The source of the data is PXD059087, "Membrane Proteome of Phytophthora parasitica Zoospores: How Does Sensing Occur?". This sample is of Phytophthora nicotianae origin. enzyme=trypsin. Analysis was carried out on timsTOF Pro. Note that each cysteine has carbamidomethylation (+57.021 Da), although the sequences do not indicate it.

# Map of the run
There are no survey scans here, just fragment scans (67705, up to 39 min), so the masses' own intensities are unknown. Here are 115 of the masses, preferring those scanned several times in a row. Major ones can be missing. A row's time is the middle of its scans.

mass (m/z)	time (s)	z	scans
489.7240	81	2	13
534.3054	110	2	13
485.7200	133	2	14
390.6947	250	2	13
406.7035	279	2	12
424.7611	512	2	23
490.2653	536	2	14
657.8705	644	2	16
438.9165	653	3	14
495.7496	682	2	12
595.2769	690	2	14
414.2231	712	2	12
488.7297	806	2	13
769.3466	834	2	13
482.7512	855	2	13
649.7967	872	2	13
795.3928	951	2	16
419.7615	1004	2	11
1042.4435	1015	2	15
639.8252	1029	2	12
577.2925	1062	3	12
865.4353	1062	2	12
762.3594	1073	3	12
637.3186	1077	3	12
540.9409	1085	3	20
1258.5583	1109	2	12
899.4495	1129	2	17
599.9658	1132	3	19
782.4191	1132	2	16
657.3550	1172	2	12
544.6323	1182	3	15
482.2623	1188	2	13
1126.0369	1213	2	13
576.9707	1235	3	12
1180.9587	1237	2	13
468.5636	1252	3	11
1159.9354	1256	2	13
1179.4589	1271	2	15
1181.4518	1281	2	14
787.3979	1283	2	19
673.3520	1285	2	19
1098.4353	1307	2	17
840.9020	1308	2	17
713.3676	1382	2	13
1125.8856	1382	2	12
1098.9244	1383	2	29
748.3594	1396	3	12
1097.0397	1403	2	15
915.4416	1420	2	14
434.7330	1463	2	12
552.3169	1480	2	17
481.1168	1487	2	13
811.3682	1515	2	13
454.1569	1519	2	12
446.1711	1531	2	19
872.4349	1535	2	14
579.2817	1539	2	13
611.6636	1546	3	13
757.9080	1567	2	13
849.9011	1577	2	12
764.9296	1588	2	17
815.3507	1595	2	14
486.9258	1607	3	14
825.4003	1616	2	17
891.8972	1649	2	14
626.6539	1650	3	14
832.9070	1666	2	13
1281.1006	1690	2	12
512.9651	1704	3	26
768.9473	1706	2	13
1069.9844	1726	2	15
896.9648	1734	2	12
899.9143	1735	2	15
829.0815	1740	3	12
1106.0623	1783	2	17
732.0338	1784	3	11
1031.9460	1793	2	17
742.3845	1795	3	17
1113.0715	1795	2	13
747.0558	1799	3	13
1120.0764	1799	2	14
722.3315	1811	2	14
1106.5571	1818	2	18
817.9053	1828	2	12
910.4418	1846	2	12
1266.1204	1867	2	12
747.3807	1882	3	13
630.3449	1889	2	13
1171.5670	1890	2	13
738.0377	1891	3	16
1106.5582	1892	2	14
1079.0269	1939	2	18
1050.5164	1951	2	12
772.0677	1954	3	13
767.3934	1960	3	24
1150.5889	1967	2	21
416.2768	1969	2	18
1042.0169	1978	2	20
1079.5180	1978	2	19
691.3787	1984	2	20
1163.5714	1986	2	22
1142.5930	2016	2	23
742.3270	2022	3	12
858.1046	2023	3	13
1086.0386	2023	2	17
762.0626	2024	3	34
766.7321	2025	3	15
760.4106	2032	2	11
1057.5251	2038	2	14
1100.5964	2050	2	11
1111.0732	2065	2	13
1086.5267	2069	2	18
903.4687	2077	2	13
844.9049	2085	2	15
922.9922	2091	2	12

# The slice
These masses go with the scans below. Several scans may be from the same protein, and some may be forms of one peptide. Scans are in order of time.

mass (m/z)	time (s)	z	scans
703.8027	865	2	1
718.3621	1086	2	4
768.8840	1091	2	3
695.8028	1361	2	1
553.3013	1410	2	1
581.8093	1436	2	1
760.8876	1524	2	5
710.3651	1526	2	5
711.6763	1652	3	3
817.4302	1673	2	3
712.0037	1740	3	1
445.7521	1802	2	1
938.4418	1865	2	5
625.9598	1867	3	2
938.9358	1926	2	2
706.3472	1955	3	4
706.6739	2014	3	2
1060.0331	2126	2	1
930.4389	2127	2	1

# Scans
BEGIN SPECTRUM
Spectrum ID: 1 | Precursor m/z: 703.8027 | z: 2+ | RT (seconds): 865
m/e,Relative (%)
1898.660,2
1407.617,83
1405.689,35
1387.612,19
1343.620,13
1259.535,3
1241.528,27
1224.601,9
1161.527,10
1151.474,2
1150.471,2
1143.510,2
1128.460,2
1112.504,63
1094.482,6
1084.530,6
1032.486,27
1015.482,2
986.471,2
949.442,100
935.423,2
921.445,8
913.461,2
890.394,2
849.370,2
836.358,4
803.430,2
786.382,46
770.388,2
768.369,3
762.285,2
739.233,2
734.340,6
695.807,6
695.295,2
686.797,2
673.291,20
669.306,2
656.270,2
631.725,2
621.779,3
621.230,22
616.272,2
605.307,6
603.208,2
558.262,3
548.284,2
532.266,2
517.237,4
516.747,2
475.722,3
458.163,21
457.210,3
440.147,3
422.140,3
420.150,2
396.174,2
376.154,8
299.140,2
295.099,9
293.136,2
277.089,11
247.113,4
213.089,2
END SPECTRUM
Ions assigned: y2+ 295.099 | y3+ 458.163 | y4+ 621.230 | b5+ 558.262 | b6+ 673.291 | b7+ 786.382 | b8+ 949.442 | b9+ 1112.504 | b10+ 1241.528 | y2-H2O+ 277.089 | y3-H2O+ 440.147 | y4-H2O+ 603.208 | b6-NH3+ 656.270 | b7-H2O+ 768.369 | b9-H2O+ 1094.482 | a8+ 921.445 | precursor-NH3++ 695.295
Best candidate: TREGNDLYYEM[+15.9949]
How sure: 99%

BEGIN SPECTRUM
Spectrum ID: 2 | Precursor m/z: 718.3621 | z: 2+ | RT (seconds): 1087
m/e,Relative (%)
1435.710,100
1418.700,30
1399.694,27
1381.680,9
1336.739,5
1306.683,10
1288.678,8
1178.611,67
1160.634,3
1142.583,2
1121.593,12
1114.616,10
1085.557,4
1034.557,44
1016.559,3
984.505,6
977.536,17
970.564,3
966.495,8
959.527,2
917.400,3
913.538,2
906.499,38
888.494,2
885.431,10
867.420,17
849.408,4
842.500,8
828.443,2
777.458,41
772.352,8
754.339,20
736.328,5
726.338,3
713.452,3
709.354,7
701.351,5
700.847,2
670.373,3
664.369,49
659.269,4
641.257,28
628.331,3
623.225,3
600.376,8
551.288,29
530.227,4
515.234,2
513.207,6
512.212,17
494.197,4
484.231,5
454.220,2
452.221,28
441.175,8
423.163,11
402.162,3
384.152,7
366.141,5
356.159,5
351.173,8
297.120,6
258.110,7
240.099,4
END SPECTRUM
Ions assigned: y3+ 351.173 | y4+ 452.221 | y5+ 551.288 | y6+ 664.369 | y7+ 777.458 | y8+ 906.499 | y9+ 977.536 | y10+ 1034.557 | y11+ 1121.593 | y12+ 1178.611 | y13+ 1306.683 | b2+ 258.110 | b4+ 402.162 | b6+ 530.227 | b7+ 659.269 | b8+ 772.352 | b9+ 885.431 | b10+ 984.505 | b11+ 1085.557 | b12+ 1142.583 | y6-CH4SO+ 600.376 | y8-CH4SO+ 842.500 | y8-H2O+ 888.494 | y9-CH4SO+ 913.538 | y9-H2O+ 959.527 | y10-CH4SO+ 970.564 | y10-H2O+ 1016.559 | y12-CH4SO+ 1114.616 | y13-H2O+ 1288.678 | b2-H2O+ 240.099 | b3-H2O+ 297.120 | b4-H2O+ 384.152 | b5-H2O+ 441.175 | b6-H2O+ 512.212 | b6-NH3+ 513.207 | b7-H2O+ 641.257 | b8-H2O+ 754.339 | b9-H2O+ 867.420 | b10-H2O+ 966.495 | precursor-H2O++ 709.354 | precursor+ 1435.710
Best candidate: EQGSGAEILVTGM[+15.9949]K
How sure: 99%

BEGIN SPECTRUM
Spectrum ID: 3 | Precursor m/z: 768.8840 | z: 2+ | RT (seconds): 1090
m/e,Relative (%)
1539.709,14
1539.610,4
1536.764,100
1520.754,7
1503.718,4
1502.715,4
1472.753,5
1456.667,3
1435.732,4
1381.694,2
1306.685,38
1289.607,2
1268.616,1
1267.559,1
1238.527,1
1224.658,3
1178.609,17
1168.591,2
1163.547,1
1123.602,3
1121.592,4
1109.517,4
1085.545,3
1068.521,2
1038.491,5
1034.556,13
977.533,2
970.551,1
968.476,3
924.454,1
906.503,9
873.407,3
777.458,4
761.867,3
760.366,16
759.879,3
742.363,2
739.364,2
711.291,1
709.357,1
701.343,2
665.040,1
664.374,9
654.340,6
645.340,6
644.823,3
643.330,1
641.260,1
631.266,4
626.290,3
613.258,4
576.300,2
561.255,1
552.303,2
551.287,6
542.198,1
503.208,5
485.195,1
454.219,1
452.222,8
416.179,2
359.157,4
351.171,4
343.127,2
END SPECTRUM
Relative to scan 2, the neutral mass is about 101.04 Da heavier. Shared peaks include that scan's y6+, y7+, y8+, y9+, y10+, y11+, y12+ and y13+. Shifted by that mass: that scan's b2+ to 359.157 (b3+ here), b4+ to 503.208 (b5+ here), b6+ to 631.266 (b7+ here), b8+ to 873.407 (b9+ here), b10+ to 1085.545 (b11+ here).
Ions assigned: y3+ 351.171 | y4+ 452.222 | y5+ 551.287 | y6+ 664.374 | y7+ 777.458 | y8+ 906.503 | y9+ 977.533 | y10+ 1034.556 | y11+ 1121.592 | y12+ 1178.609 | y13+ 1306.685 | y14+ 1435.732 | b3+ 359.157 | b4+ 416.179 | b5+ 503.208 | b7+ 631.266 | b9+ 873.407 | b11+ 1085.545 | y13-H2O++ 644.823 | y14-H2O++ 709.357 | b5-H2O+ 485.195 | b7-H2O+ 613.258 | b10-H2O+ 968.476 | b11-NH3+ 1068.521 | b12-H2O+ 1168.591 | precursor-H2O++ 759.879 | precursor-NH3++ 760.366 | precursor+ 1536.764
Best candidate: TEQGSGAEILVTGM[+15.9949]K
How sure: 99%

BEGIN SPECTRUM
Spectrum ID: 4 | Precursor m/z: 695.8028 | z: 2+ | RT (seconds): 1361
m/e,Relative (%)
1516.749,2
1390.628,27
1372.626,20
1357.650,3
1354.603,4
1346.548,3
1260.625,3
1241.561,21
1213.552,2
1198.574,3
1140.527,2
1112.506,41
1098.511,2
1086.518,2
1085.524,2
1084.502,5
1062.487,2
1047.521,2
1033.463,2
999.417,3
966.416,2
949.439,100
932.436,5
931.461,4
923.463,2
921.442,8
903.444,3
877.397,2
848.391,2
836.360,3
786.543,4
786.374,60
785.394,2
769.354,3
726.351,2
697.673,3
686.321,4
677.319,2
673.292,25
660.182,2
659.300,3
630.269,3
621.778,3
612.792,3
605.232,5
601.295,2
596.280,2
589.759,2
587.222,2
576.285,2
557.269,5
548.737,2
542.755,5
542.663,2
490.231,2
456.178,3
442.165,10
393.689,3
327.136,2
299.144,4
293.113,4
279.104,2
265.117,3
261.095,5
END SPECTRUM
Compared with scan 1, this peptide measures about 16.00 Da lighter. Recurring here: that scan's b6+, b7+, b8+ and b9+. Moved by the same mass: that scan's y2+ to 279.104, y3+ to 442.165, y4+ to 605.232.
Ions assigned: y2+ 279.104 | y3+ 442.165 | y4+ 605.232 | b6+ 673.292 | b7+ 786.374 | b7++ 393.689 | b8+ 949.439 | b9+ 1112.506 | b10+ 1241.561 | y2-H2O+ 261.095 | y4-H2O+ 587.222 | b7-NH3+ 769.354 | a8+ 921.442 | a9+ 1084.502 | a10+ 1213.552 | int YE-CO 265.117 | int YE 293.113 | int YY 327.136 | int YYE 456.178
Best candidate: TREGNDLYYEM
How sure: 99%

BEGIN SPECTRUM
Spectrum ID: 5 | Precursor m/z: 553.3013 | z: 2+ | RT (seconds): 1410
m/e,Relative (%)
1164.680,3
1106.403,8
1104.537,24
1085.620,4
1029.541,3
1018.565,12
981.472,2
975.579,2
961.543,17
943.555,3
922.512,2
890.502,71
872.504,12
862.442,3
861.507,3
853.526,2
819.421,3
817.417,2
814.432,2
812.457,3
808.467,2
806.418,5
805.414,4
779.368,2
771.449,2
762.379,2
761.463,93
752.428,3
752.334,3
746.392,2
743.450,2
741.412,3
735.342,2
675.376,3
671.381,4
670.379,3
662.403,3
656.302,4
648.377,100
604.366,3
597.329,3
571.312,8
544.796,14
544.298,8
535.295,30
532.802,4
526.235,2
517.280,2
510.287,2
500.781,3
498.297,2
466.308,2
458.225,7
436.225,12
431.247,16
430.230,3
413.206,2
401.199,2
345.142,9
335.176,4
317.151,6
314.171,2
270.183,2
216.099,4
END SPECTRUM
Ions assigned: y3+ 335.176 | y4+ 436.225 | y5+ 535.295 | y6+ 648.377 | y7+ 761.463 | y8+ 890.502 | y9+ 961.543 | y10+ 1018.565 | b3+ 216.099 | b4+ 345.142 | b5+ 458.225 | b6+ 571.312 | b7+ 670.379 | y5-H2O+ 517.280 | y7-H2O+ 743.450 | y10-H2O++ 500.781 | a5+ 430.230 | precursor-H2O++ 544.298 | int AEI 314.171
Best candidate: SGAEILVTGMK
How sure: 99%

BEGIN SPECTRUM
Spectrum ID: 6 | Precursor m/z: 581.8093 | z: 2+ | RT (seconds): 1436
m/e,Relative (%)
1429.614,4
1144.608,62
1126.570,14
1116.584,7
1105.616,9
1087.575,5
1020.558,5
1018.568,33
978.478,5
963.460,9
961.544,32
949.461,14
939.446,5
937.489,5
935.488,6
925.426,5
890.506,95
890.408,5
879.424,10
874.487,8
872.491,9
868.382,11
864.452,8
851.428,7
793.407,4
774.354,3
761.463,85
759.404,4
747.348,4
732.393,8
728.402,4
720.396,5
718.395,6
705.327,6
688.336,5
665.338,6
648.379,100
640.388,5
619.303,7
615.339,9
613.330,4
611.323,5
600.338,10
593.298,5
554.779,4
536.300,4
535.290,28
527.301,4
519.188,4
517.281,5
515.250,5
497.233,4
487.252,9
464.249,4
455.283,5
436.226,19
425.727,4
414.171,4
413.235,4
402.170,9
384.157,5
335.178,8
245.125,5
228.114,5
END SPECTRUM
Compared with scan 5, the neutral mass is about 57.02 Da heavier. Shared peaks include scan 5's y3+, y4+, y5+, y6+, y7+, y8+, y9+ and y10+. Shifted by that mass: scan 5's b5+ to 515.250 (b6+ here).
Ions assigned: y3+ 335.178 | y4+ 436.226 | y5+ 535.290 | y6+ 648.379 | y7+ 761.463 | y8+ 890.506 | y9+ 961.544 | y10+ 1018.568 | b6+ 515.250 | y5-H2O+ 517.281 | y8-H2O+ 872.491 | b5-H2O+ 384.157 | b6-H2O+ 497.233 | a6+ 487.252
Best candidate: GSGAEILVTGMK
How sure: 99%

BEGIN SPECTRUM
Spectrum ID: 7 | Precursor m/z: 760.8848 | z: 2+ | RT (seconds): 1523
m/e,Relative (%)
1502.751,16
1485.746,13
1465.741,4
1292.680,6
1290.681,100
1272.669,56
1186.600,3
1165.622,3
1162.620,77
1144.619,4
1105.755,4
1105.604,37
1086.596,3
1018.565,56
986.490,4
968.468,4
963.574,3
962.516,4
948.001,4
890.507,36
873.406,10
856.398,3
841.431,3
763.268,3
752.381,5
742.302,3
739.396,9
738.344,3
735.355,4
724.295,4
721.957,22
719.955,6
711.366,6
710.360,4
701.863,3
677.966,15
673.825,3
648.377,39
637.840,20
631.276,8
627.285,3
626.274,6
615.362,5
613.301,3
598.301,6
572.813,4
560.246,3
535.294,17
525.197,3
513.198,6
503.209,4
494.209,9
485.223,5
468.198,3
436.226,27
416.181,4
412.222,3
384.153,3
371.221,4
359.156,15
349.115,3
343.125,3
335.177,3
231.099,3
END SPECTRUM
Relative to scan 3, the neutral mass is about 16.00 Da lighter. Shared peaks include that scan's b3+, b4+, b5+, b7+ and b9+. Shifted by that mass: that scan's y3+ to 335.177, y4+ to 436.226, y5+ to 535.294, y6+ to 648.377, y8+ to 890.507.
Ions assigned: y3+ 335.177 | y4+ 436.226 | y5+ 535.294 | y6+ 648.377 | y8+ 890.507 | y10+ 1018.565 | y11+ 1105.604 | y12+ 1162.620 | y13+ 1290.681 | y14++ 710.360 | b2+ 231.099 | b3+ 359.156 | b4+ 416.181 | b5+ 503.209 | b7+ 631.276 | b9+ 873.406 | b10+ 986.490 | b12+ 1186.600 | y12-H2O+ 1144.619 | y12-H2O++ 572.813 | y13-H2O+ 1272.669 | b8-H2O+ 742.302 | b10-H2O+ 968.468 | precursor-NH3++ 752.381
Best candidate: TEQGSGAEILVTGMK
How sure: 99%

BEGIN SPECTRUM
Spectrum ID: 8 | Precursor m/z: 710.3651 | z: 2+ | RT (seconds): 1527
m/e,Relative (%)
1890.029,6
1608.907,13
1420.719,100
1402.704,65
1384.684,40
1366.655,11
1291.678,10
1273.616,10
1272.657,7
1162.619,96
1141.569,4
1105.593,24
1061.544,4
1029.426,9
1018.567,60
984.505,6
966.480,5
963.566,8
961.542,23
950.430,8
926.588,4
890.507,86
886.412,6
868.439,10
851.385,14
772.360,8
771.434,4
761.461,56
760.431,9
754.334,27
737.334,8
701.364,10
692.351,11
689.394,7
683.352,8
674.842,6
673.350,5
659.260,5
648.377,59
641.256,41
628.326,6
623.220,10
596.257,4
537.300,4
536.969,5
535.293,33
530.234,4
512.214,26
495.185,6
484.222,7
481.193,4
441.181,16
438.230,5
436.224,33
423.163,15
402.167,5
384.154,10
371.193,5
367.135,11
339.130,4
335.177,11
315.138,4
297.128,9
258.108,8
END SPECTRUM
Relative to scan 2, this peptide measures about 15.99 Da lighter. Recurring here: that scan's b2+, b4+, b7+, b8+ and b10+. Moved by the same mass: that scan's y3+ to 335.177, y4+ to 436.224, y5+ to 535.293, y6+ to 648.377, y7+ to 761.461.
Ions assigned: y3+ 335.177 | y4+ 436.224 | y5+ 535.293 | y6+ 648.377 | y7+ 761.461 | y8+ 890.507 | y9+ 961.542 | y10+ 1018.567 | y11+ 1105.593 | y12+ 1162.619 | b2+ 258.108 | b4+ 402.167 | b7+ 659.260 | b8+ 772.360 | b10+ 984.505 | b13+ 1273.616 | y13-H2O+ 1272.657 | b4-H2O+ 384.154 | b6-H2O+ 512.214 | b7-H2O+ 641.256 | b8-H2O+ 754.334 | precursor-H2O++ 701.364 | int GAEI 371.193
Best candidate: EQGSGAEILVTGMK
How sure: 99%

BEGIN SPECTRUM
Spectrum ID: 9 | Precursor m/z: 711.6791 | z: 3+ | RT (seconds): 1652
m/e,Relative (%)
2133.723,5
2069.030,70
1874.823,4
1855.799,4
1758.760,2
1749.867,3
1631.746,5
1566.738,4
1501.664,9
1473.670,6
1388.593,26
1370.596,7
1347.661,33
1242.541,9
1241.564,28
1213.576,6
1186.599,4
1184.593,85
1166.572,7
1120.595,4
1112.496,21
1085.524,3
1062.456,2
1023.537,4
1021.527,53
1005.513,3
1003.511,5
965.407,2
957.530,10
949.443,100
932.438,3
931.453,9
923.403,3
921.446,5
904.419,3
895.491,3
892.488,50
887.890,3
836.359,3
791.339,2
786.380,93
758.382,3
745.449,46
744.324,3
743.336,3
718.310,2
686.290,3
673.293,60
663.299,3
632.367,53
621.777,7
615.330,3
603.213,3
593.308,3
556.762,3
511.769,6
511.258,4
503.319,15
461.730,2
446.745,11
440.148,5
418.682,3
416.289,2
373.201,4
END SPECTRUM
Compared with scan 1, the neutral mass is about 726.42 Da heavier. Shared peaks include that scan's b6+, b7+, b8+ and b9+. Shifted by that mass: scan 1's y2+ to 1021.527 (y9+ here), y3+ to 1184.593 (y10+ here), y4+ to 1347.661 (y11+ here).
Ions assigned: y4+ 416.289 | y5+ 503.319 | y6+ 632.367 | y7+ 745.449 | y8+ 892.488 | y8++ 446.745 | y9+ 1021.527 | y10+ 1184.593 | y11+ 1347.661 | b6+ 673.293 | b7+ 786.380 | b8+ 949.443 | b9+ 1112.496 | b9++ 556.762 | b10+ 1241.564 | b11+ 1388.593 | b12+ 1501.664 | b15++ 887.890 | y6-NH3+ 615.330 | y9-CH4SO+ 957.530 | y9-H2O+ 1003.511 | y10-CH4SO+ 1120.595 | y10-H2O+ 1166.572 | b11-H2O+ 1370.596 | b11-NH3++ 686.290 | b16-H2O+ 1855.799 | a7+ 758.382 | a8+ 921.446 | a12+ 1473.670 | int YEM[+15.9949] 440.148 | int YYEM[+15.9949] 603.213
Best candidate: TREGNDLYYEM[+15.9949]IESGVIK
How sure: 99%

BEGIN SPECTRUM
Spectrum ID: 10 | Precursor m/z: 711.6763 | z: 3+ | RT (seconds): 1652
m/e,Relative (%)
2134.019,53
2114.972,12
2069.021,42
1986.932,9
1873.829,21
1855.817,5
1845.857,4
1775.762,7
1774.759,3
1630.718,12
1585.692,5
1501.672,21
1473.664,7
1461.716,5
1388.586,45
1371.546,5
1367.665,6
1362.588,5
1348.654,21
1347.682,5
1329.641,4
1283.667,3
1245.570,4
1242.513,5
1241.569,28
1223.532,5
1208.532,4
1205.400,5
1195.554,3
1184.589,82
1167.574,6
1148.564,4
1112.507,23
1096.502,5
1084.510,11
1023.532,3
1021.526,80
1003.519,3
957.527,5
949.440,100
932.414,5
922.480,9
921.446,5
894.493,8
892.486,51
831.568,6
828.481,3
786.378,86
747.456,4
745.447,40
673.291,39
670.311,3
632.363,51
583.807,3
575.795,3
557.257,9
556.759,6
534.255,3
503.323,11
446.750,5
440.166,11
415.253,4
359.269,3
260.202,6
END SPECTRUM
The same precursor as scan 9 and at about the same time. Shared peaks include that scan's y5+, y6+, y7+, y8+, y8++, y9+, y10+ and y11+.
Ions assigned: y2+ 260.202 | y3+ 359.269 | y5+ 503.323 | y6+ 632.363 | y7+ 745.447 | y8+ 892.486 | y8++ 446.750 | y9+ 1021.526 | y10+ 1184.589 | y11+ 1347.682 | b6+ 673.291 | b7+ 786.378 | b8+ 949.440 | b9+ 1112.507 | b9++ 556.759 | b10+ 1241.569 | b11+ 1388.586 | b12+ 1501.672 | b13+ 1630.718 | b15+ 1774.759 | b16+ 1873.829 | b17+ 1986.932 | y9-CH4SO+ 957.527 | y9-H2O+ 1003.519 | y10-NH3+ 1167.574 | y11-CH4SO+ 1283.667 | y11-H2O+ 1329.641 | b8-NH3+ 932.414 | b10-H2O+ 1223.532 | b11-NH3+ 1371.546 | b16-H2O+ 1855.817 | a8+ 921.446 | a9+ 1084.510
Best candidate: TREGNDLYYEM[+15.9949]IESGVIK
How sure: 99%

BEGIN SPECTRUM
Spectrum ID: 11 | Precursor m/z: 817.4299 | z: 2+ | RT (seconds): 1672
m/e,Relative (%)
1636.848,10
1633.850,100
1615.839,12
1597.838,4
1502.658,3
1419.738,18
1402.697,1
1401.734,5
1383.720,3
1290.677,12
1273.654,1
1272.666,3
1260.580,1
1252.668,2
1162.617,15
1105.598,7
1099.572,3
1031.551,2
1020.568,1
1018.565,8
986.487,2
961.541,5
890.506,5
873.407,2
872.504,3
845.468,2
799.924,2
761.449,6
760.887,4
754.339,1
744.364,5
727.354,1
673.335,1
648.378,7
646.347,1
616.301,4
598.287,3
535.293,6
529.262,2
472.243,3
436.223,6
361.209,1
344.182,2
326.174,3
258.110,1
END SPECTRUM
Compared with scan 7, the neutral mass is about 113.09 Da heavier. Shared peaks include that scan's y4+, y5+, y6+, y8+, y10+, y11+, y12+ and y13+. Moved by the same mass: that scan's b2+ to 344.182 (b3+ here), b3+ to 472.243 (b4+ here), b4+ to 529.262 (b5+ here), b5+ to 616.301 (b6+ here), b7+ to 744.364 (b8+ here).
Ions assigned: y4+ 436.223 | y5+ 535.293 | y6+ 648.378 | y7+ 761.449 | y8+ 890.506 | y9+ 961.541 | y10+ 1018.565 | y11+ 1105.598 | y12+ 1162.617 | y13+ 1290.677 | y14+ 1419.738 | y15++ 760.887 | b3+ 344.182 | b4+ 472.243 | b5+ 529.262 | b6+ 616.301 | b8+ 744.364 | b9+ 873.407 | b10+ 986.487 | b11+ 1099.572 | y8-H2O+ 872.504 | y13-H2O+ 1272.666 | y13-NH3+ 1273.654 | y14-NH3+ 1402.697 | b3-H2O+ 326.174 | b6-H2O+ 598.287 | precursor+ 1633.850 | int EQ 258.110
Best candidate: LTEQGSGAEILVTGMK
How sure: 99%

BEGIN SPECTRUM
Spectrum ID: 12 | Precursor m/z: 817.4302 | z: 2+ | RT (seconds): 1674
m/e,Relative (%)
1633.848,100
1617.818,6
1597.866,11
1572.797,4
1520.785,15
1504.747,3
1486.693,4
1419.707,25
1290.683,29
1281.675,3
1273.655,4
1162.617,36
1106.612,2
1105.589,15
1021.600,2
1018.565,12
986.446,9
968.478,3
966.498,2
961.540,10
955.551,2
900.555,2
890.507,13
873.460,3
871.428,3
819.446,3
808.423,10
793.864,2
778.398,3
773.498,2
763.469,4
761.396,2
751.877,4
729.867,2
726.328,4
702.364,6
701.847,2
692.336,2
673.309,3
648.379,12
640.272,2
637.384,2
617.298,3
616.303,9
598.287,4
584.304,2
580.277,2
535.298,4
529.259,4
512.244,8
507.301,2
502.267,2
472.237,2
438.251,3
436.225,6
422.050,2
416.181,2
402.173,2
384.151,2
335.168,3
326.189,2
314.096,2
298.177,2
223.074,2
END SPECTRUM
Same precursor as scan 11 and at about the same time. Recurring here: scan 11's y6+, y8+, y9+, y10+, y11+, y12+, y13+ and y14+.
Ions assigned: y4+ 436.225 | y5+ 535.298 | y6+ 648.379 | y8+ 890.507 | y9+ 961.540 | y10+ 1018.565 | y11+ 1105.589 | y12+ 1162.617 | y13+ 1290.683 | y14+ 1419.707 | y15+ 1520.785 | b4+ 472.237 | b5+ 529.259 | b6+ 616.303 | b7+ 673.309 | y8-NH3+ 873.460 | y13-NH3+ 1273.655 | y14-NH3++ 701.847 | y15-H2O++ 751.877 | b5-NH3+ 512.244 | b6-H2O+ 598.287 | b8-H2O+ 726.328 | b10-H2O+ 968.478 | b13-H2O+ 1281.675 | precursor-H2O++ 808.423 | precursor+ 1633.848 | int TEQG 416.181
Best candidate: LTEQGSGAEILVTGMK
How sure: 99%

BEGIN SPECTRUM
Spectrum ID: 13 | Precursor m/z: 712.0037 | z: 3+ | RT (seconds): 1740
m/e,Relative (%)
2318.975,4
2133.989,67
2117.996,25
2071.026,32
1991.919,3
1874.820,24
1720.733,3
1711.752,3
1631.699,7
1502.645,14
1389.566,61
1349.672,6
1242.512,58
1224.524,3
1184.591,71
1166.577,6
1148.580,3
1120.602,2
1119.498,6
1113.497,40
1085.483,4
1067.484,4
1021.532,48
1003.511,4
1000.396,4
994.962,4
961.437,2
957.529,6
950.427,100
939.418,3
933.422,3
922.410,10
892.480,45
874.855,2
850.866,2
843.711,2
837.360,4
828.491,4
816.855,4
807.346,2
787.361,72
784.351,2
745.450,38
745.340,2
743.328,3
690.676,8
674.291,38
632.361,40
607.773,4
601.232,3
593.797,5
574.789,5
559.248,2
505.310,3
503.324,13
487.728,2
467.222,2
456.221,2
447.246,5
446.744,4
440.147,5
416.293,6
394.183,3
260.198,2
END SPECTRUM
Compared with scan 9, this peptide measures about 0.97 Da heavier. Shared peaks include that scan's y4+, y5+, y6+, y7+, y8+, y8++, y9+ and y10+. Shifted by that mass: that scan's b7+ to 787.361, b8+ to 950.427, b10+ to 1242.512, b11+ to 1389.566, b12+ to 1502.645.
Ions assigned: y2+ 260.198 | y4+ 416.293 | y5+ 503.324 | y6+ 632.361 | y7+ 745.450 | y8+ 892.480 | y8++ 446.744 | y9+ 1021.532 | y10+ 1184.591 | b5+ 559.248 | b7+ 787.361 | b7++ 394.183 | b8+ 950.427 | b9+ 1113.497 | b10+ 1242.512 | b11+ 1389.566 | b12+ 1502.645 | b13+ 1631.699 | b16+ 1874.820 | y8-CH4SO+ 828.491 | y9-CH4SO+ 957.529 | y9-H2O+ 1003.511 | y10-H2O+ 1166.577 | b10-H2O+ 1224.524 | b12-NH3++ 743.328 | b13-H2O++ 807.346 | b14-H2O++ 850.866 | b15-CH4SO+ 1711.752 | precursor-CH4SO+++ 690.676 | int YEM[+15.9949] 440.147
Best candidate: TREGN[+0.9840]DLYYEM[+15.9949]IESGVIK
How sure: 95%

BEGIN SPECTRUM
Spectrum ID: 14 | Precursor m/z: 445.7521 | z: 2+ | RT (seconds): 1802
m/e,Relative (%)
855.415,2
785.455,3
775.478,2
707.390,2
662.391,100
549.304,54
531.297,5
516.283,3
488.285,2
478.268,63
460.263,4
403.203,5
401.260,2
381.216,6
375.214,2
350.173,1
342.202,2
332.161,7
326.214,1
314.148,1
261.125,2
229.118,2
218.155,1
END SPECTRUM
Ions assigned: y3+ 381.216 | y4+ 478.268 | y5+ 549.304 | y6+ 662.391 | y7+ 775.478 | b2+ 229.118 | b3+ 342.202 | int PY 261.125 | int APY 332.161
Best candidate: DLLAPYAK
How sure: 99%

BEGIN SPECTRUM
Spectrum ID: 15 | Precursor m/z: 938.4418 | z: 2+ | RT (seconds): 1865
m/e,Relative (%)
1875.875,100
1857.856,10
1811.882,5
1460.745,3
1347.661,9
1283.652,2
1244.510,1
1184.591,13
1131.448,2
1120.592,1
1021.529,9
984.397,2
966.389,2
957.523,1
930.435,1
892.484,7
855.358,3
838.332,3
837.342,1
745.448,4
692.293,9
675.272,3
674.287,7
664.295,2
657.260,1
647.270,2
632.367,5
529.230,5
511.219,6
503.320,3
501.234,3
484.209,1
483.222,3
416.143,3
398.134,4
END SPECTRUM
Against scan 10, this peptide measures about 257.14 Da lighter. The peaks in common include scan 10's y5+, y6+, y7+, y8+, y9+, y10+ and y11+. Shifted by that mass: scan 10's b6+ to 416.143 (b4+ here), b7+ to 529.230 (b5+ here), b8+ to 692.293 (b6+ here), b9+ to 855.358 (b7+ here), b11+ to 1131.448 (b9+ here).
Ions assigned: y5+ 503.320 | y6+ 632.367 | y7+ 745.448 | y8+ 892.484 | y9+ 1021.529 | y10+ 1184.591 | y11+ 1347.661 | y12+ 1460.745 | b4+ 416.143 | b5+ 529.230 | b6+ 692.293 | b7+ 855.358 | b8+ 984.397 | b9+ 1131.448 | b10+ 1244.510 | y10-CH4SO+ 1120.592 | y11-CH4SO+ 1283.652 | b4-H2O+ 398.134 | b5-H2O+ 511.219 | b6-H2O+ 674.287 | b6-NH3+ 675.272 | b7-H2O+ 837.342 | b7-NH3+ 838.332 | b8-H2O+ 966.389 | a5+ 501.234 | a6+ 664.295 | precursor+ 1875.875
Best candidate: EGNDLYYEM[+15.9949]IESGVIK
How sure: 99%

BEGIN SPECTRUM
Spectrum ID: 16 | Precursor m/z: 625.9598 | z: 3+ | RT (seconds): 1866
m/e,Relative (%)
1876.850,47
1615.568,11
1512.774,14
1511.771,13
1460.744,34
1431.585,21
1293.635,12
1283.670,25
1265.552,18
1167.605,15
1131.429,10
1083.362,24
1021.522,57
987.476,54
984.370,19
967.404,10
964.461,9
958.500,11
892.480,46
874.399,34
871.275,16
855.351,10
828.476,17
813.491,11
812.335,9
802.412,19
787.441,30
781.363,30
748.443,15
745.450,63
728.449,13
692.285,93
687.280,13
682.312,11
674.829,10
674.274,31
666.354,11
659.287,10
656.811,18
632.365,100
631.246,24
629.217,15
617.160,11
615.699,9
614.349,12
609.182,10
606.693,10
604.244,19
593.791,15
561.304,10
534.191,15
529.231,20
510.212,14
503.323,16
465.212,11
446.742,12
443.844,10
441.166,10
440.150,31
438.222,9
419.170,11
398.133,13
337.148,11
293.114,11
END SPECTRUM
Same neutral mass as scan 15, in a different charge state and at about the same time. Recurring here: scan 15's b7+, b9+, y5+, y6+, y7+, y8+, y9+ and y12+.
Ions assigned: y5+ 503.323 | y6+ 632.365 | y7+ 745.450 | y8+ 892.480 | y8++ 446.742 | y9+ 1021.522 | y12+ 1460.744 | b5+ 529.231 | b6+ 692.285 | b7+ 855.351 | b9+ 1131.429 | y6-H2O+ 614.349 | y8-CH4SO+ 828.476 | y13-CH4SO+ 1511.771 | b4-H2O+ 398.133 | b6-H2O+ 674.274 | int YEM[+15.9949] 440.150 | y13-CH4SO+ isotope 1512.774
Best candidate: EGNDLYYEM[+15.9949]IESGVIK
How sure: 99%

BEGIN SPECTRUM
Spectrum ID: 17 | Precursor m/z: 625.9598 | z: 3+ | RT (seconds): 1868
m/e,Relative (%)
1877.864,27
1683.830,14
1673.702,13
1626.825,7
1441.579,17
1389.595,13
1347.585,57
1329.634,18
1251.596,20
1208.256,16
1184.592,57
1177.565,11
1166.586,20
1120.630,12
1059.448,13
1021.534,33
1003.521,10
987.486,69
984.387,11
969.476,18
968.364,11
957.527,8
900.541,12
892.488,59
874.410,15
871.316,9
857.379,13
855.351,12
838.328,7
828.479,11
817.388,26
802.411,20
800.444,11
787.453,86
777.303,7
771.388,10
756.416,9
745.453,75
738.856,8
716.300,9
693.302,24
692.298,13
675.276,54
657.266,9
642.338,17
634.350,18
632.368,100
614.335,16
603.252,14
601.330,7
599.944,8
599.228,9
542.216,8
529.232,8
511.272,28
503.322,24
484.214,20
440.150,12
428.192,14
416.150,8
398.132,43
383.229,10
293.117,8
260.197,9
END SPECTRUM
Same precursor as scan 16 and at about the same time. Shared peaks include that scan's b5+, b6+, b7+, y5+, y6+, y7+, y8+ and y9+.
Ions assigned: y2+ 260.197 | y5+ 503.322 | y6+ 632.368 | y7+ 745.453 | y8+ 892.488 | y9+ 1021.534 | y9++ 511.272 | y10+ 1184.592 | b4+ 416.150 | b5+ 529.232 | b6+ 692.298 | b7+ 855.351 | b8+ 984.387 | y9-H2O+ 1003.521 | y10-H2O+ 1166.586 | y11-H2O+ 1329.634 | b4-H2O+ 398.132 | b6-NH3+ 675.276 | b7-NH3+ 838.328 | int YEM[+15.9949] 440.150
Best candidate: EGNDLYYEM[+15.9949]IESGVIK
How sure: 99%

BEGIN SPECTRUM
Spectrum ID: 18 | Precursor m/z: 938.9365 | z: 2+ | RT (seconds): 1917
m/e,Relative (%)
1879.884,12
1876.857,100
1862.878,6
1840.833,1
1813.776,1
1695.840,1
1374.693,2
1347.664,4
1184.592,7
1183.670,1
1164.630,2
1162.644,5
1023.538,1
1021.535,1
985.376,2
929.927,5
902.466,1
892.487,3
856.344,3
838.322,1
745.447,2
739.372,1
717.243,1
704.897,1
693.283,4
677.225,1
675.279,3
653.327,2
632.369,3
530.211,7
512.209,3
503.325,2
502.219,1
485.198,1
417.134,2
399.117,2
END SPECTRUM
Relative to scan 15, this peptide measures about 0.99 Da heavier. Shared peaks include that scan's y5+, y6+, y7+, y8+, y9+, y10+ and y11+. Shifted by that mass: that scan's b4+ to 417.134, b5+ to 530.211, b6+ to 693.283, b7+ to 856.344, b8+ to 985.376.
Ions assigned: y5+ 503.325 | y6+ 632.369 | y7+ 745.447 | y8+ 892.487 | y9+ 1021.535 | y10+ 1184.592 | y11+ 1347.664 | b4+ 417.134 | b5+ 530.211 | b6+ 693.283 | b7+ 856.344 | b8+ 985.376 | b4-H2O+ 399.117 | b5-H2O+ 512.209 | b6-H2O+ 675.279 | b7-H2O+ 838.322 | a5+ 502.219 | precursor-H2O++ 929.927
Best candidate: EGN[+0.9840]DLYYEM[+15.9949]IESGVIK
How sure: 85%

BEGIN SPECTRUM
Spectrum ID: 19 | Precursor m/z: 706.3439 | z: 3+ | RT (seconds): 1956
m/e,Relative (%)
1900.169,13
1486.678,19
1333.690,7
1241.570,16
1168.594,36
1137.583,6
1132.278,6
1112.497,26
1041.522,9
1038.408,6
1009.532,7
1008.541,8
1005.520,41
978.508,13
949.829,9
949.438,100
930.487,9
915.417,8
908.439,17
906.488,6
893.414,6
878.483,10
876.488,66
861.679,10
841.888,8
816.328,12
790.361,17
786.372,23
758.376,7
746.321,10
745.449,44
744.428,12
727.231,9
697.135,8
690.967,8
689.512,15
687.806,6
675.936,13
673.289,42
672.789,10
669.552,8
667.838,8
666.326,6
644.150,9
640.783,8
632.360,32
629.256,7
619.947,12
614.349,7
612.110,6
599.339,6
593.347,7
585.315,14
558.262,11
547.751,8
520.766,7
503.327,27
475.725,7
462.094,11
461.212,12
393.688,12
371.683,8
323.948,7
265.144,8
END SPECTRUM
Relative to scan 10, the neutral mass is about 16.00 Da lighter. Shared peaks include that scan's b6+, b7+, b8+, b9+, y5+, y6+ and y7+. Moved by the same mass: scan 10's y8+ to 876.488, y9+ to 1005.520, y10+ to 1168.594.
Ions assigned: y5+ 503.327 | y6+ 632.360 | y7+ 745.449 | y8+ 876.488 | y9+ 1005.520 | y10+ 1168.594 | y11++ 666.326 | b5+ 558.262 | b6+ 673.289 | b7+ 786.372 | b7++ 393.688 | b8+ 949.438 | b9+ 1112.497 | y6-H2O+ 614.349 | b9-H2O++ 547.751 | a7+ 758.376
Best candidate: TREGNDLYYEMIESGVIK
How sure: 99%

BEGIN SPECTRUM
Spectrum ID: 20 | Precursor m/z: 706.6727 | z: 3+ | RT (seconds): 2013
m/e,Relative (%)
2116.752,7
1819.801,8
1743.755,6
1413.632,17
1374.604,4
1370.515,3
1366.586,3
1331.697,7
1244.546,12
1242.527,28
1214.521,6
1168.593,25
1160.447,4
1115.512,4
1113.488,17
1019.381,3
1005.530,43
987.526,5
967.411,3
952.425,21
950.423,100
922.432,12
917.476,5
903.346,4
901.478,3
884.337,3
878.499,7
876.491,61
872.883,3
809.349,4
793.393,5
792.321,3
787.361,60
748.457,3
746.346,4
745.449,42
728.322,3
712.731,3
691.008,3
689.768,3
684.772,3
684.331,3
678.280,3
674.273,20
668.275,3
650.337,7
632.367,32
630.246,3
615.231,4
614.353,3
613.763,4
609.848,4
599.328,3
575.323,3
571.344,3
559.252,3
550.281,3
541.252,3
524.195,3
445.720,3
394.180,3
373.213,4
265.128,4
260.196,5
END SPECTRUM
Compared with scan 19, the neutral mass is about 0.99 Da heavier. Shared peaks include that scan's y6+, y7+, y8+, y9+ and y10+. Shifted by that mass, divided by the ion's charge: scan 19's b5+ to 559.252, b6+ to 674.273, b7+ to 787.361, b7++ to 394.180, b8+ to 950.423.
Ions assigned: y2+ 260.196 | y6+ 632.367 | y7+ 745.449 | y8+ 876.491 | y9+ 1005.530 | y10+ 1168.593 | b5+ 559.252 | b6+ 674.273 | b7+ 787.361 | b7++ 394.180 | b8+ 950.423 | b9+ 1113.488 | b10+ 1242.527 | y6-H2O+ 614.353 | y9-H2O+ 987.526 | y16-NH3++ 922.432 | b11-H2O++ 678.280
Best candidate: TREGN[+0.9840]DLYYEMIESGVIK
How sure: 95%

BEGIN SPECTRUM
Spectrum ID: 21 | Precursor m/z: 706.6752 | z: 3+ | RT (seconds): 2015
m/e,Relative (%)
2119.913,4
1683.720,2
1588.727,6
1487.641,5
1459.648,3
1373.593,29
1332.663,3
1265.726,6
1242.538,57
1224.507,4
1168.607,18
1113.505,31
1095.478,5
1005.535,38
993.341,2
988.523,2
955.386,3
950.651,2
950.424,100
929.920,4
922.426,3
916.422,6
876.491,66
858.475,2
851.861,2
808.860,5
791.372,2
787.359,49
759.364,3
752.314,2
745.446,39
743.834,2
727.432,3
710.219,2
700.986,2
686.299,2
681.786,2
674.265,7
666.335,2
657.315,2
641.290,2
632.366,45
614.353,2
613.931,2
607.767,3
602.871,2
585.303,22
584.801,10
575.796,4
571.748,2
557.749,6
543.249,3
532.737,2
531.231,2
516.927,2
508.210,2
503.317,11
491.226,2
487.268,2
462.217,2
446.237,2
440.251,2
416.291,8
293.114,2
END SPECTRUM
The same precursor as scan 20 and at about the same time. Shared peaks include scan 20's b8+, b9+, b10+, y6+, y7+, y8+, y9+ and y10+.
Ions assigned: y4+ 416.291 | y5+ 503.317 | y6+ 632.366 | y7+ 745.446 | y8+ 876.491 | y9+ 1005.535 | y10+ 1168.607 | y10++ 584.801 | y11++ 666.335 | b6+ 674.265 | b7+ 787.359 | b8+ 950.424 | b9+ 1113.505 | b10+ 1242.538 | b11+ 1373.593 | b12++ 743.834 | b14++ 851.861 | b16++ 929.920 | y6-H2O+ 614.353 | y7-H2O+ 727.432 | y8-H2O+ 858.475 | y9-NH3+ 988.523 | y10-H2O++ 575.796 | y11-H2O++ 657.315 | y16-NH3++ 922.426 | b9-H2O+ 1095.478 | b10-H2O+ 1224.507 | a7+ 759.364 | precursor-NH3+++ 700.986 | int YE 293.114
Best candidate: TREGN[+0.9840]DLYYEMIESGVIK
How sure: 90%

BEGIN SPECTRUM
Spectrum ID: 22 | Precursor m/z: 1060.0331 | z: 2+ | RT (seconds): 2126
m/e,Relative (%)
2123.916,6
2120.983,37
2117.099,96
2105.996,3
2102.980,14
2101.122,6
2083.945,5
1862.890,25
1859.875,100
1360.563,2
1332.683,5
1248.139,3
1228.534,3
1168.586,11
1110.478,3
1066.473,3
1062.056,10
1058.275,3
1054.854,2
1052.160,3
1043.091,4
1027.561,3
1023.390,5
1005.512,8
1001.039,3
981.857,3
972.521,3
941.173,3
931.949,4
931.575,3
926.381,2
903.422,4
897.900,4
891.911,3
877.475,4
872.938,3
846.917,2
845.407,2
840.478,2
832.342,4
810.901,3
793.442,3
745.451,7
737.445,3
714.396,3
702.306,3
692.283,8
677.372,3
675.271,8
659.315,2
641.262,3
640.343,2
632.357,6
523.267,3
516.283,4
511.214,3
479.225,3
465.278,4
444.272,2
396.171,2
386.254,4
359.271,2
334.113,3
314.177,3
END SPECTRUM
Ions assigned: b16++ 872.938
Best candidate: HTSSDQASYARRVLGDEVK
How sure: 25%
Other possibilities: TREGNDLYYEMIESGVIK as its M+2 isotope, probability 5%
The fragments do not clearly separate these candidates.

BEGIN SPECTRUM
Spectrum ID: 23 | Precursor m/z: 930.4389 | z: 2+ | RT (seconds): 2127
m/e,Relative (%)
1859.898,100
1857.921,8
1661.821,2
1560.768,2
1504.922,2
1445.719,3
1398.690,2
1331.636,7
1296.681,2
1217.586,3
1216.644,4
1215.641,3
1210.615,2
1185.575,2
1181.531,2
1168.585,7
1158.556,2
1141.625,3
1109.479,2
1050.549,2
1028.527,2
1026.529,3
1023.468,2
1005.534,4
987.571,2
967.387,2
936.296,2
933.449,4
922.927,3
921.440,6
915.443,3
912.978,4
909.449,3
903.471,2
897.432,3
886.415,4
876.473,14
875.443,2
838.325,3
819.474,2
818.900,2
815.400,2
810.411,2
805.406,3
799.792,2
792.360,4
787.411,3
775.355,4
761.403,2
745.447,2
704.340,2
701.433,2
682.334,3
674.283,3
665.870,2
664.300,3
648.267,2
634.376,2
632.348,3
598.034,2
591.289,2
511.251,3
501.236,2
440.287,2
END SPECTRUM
Relative to scan 16, this peptide measures about 15.99 Da lighter. Recurring here: that scan's y7+. Shifted by that mass: that scan's y8+ to 876.473, y9+ to 1005.534.
Ions assigned: y6+ 632.348 | y7+ 745.447 | y8+ 876.473 | y9+ 1005.534 | y10+ 1168.585 | y11+ 1331.636 | b6-H2O+ 674.283 | b7-NH3+ 838.325 | b8-NH3+ 967.387 | precursor-H2O++ 921.440
Best candidate: EGNDLYYEMIESGVIK
How sure: 90%

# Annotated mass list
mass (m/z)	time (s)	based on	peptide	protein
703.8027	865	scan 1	TREGNDLYYEM[+15.9949]	ATP synthase subunit beta (W2GK80)
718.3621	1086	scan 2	EQGSGAEILVTGM[+15.9949]K	ATP synthase subunit beta (W2GK80)
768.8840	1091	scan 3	TEQGSGAEILVTGM[+15.9949]K	ATP synthase subunit beta (W2GK80)
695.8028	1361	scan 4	TREGNDLYYEM	ATP synthase subunit beta (W2GK80)
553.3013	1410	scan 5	SGAEILVTGMK	ATP synthase subunit beta (W2GK80)
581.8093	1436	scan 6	GSGAEILVTGMK	ATP synthase subunit beta (W2GK80)
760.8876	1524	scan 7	TEQGSGAEILVTGMK	ATP synthase subunit beta (W2GK80)
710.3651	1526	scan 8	EQGSGAEILVTGMK	ATP synthase subunit beta (W2GK80)
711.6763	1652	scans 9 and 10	TREGNDLYYEM[+15.9949]IESGVIK	ATP synthase subunit beta (W2GK80)
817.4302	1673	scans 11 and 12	LTEQGSGAEILVTGMK	ATP synthase subunit beta (W2GK80)
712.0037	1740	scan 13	TREGN[+0.9840]DLYYEM[+15.9949]IESGVIK	ATP synthase subunit beta (W2GK80)
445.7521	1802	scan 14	DLLAPYAK	ATP synthase subunit beta (W2GK80)
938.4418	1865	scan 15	EGNDLYYEM[+15.9949]IESGVIK	ATP synthase subunit beta (W2GK80)
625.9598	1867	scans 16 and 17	EGNDLYYEM[+15.9949]IESGVIK	ATP synthase subunit beta (W2GK80)
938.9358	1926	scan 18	EGN[+0.9840]DLYYEM[+15.9949]IESGVIK	ATP synthase subunit beta (W2GK80)
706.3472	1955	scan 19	TREGNDLYYEMIESGVIK	ATP synthase subunit beta (W2GK80)
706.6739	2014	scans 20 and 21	TREGN[+0.9840]DLYYEMIESGVIK	ATP synthase subunit beta (W2GK80)
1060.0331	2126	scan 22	HTSSDQASYARRVLGDEVK (only a guess)	-
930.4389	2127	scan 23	EGNDLYYEMIESGVIK	ATP synthase subunit beta (W2GK80)

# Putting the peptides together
- Scans 1, 2, 3, 4, 5, 6, 7, 8, 9, 10, 11, 12, 13, 14, 15, 16, 17, 18, 19, 20, 21 and 23: 9 peptides of ATP synthase subunit beta (AM587_10013144, W2GK80). These scans cover residues 141-156, 159-166 and 208-225 of its 501 residues.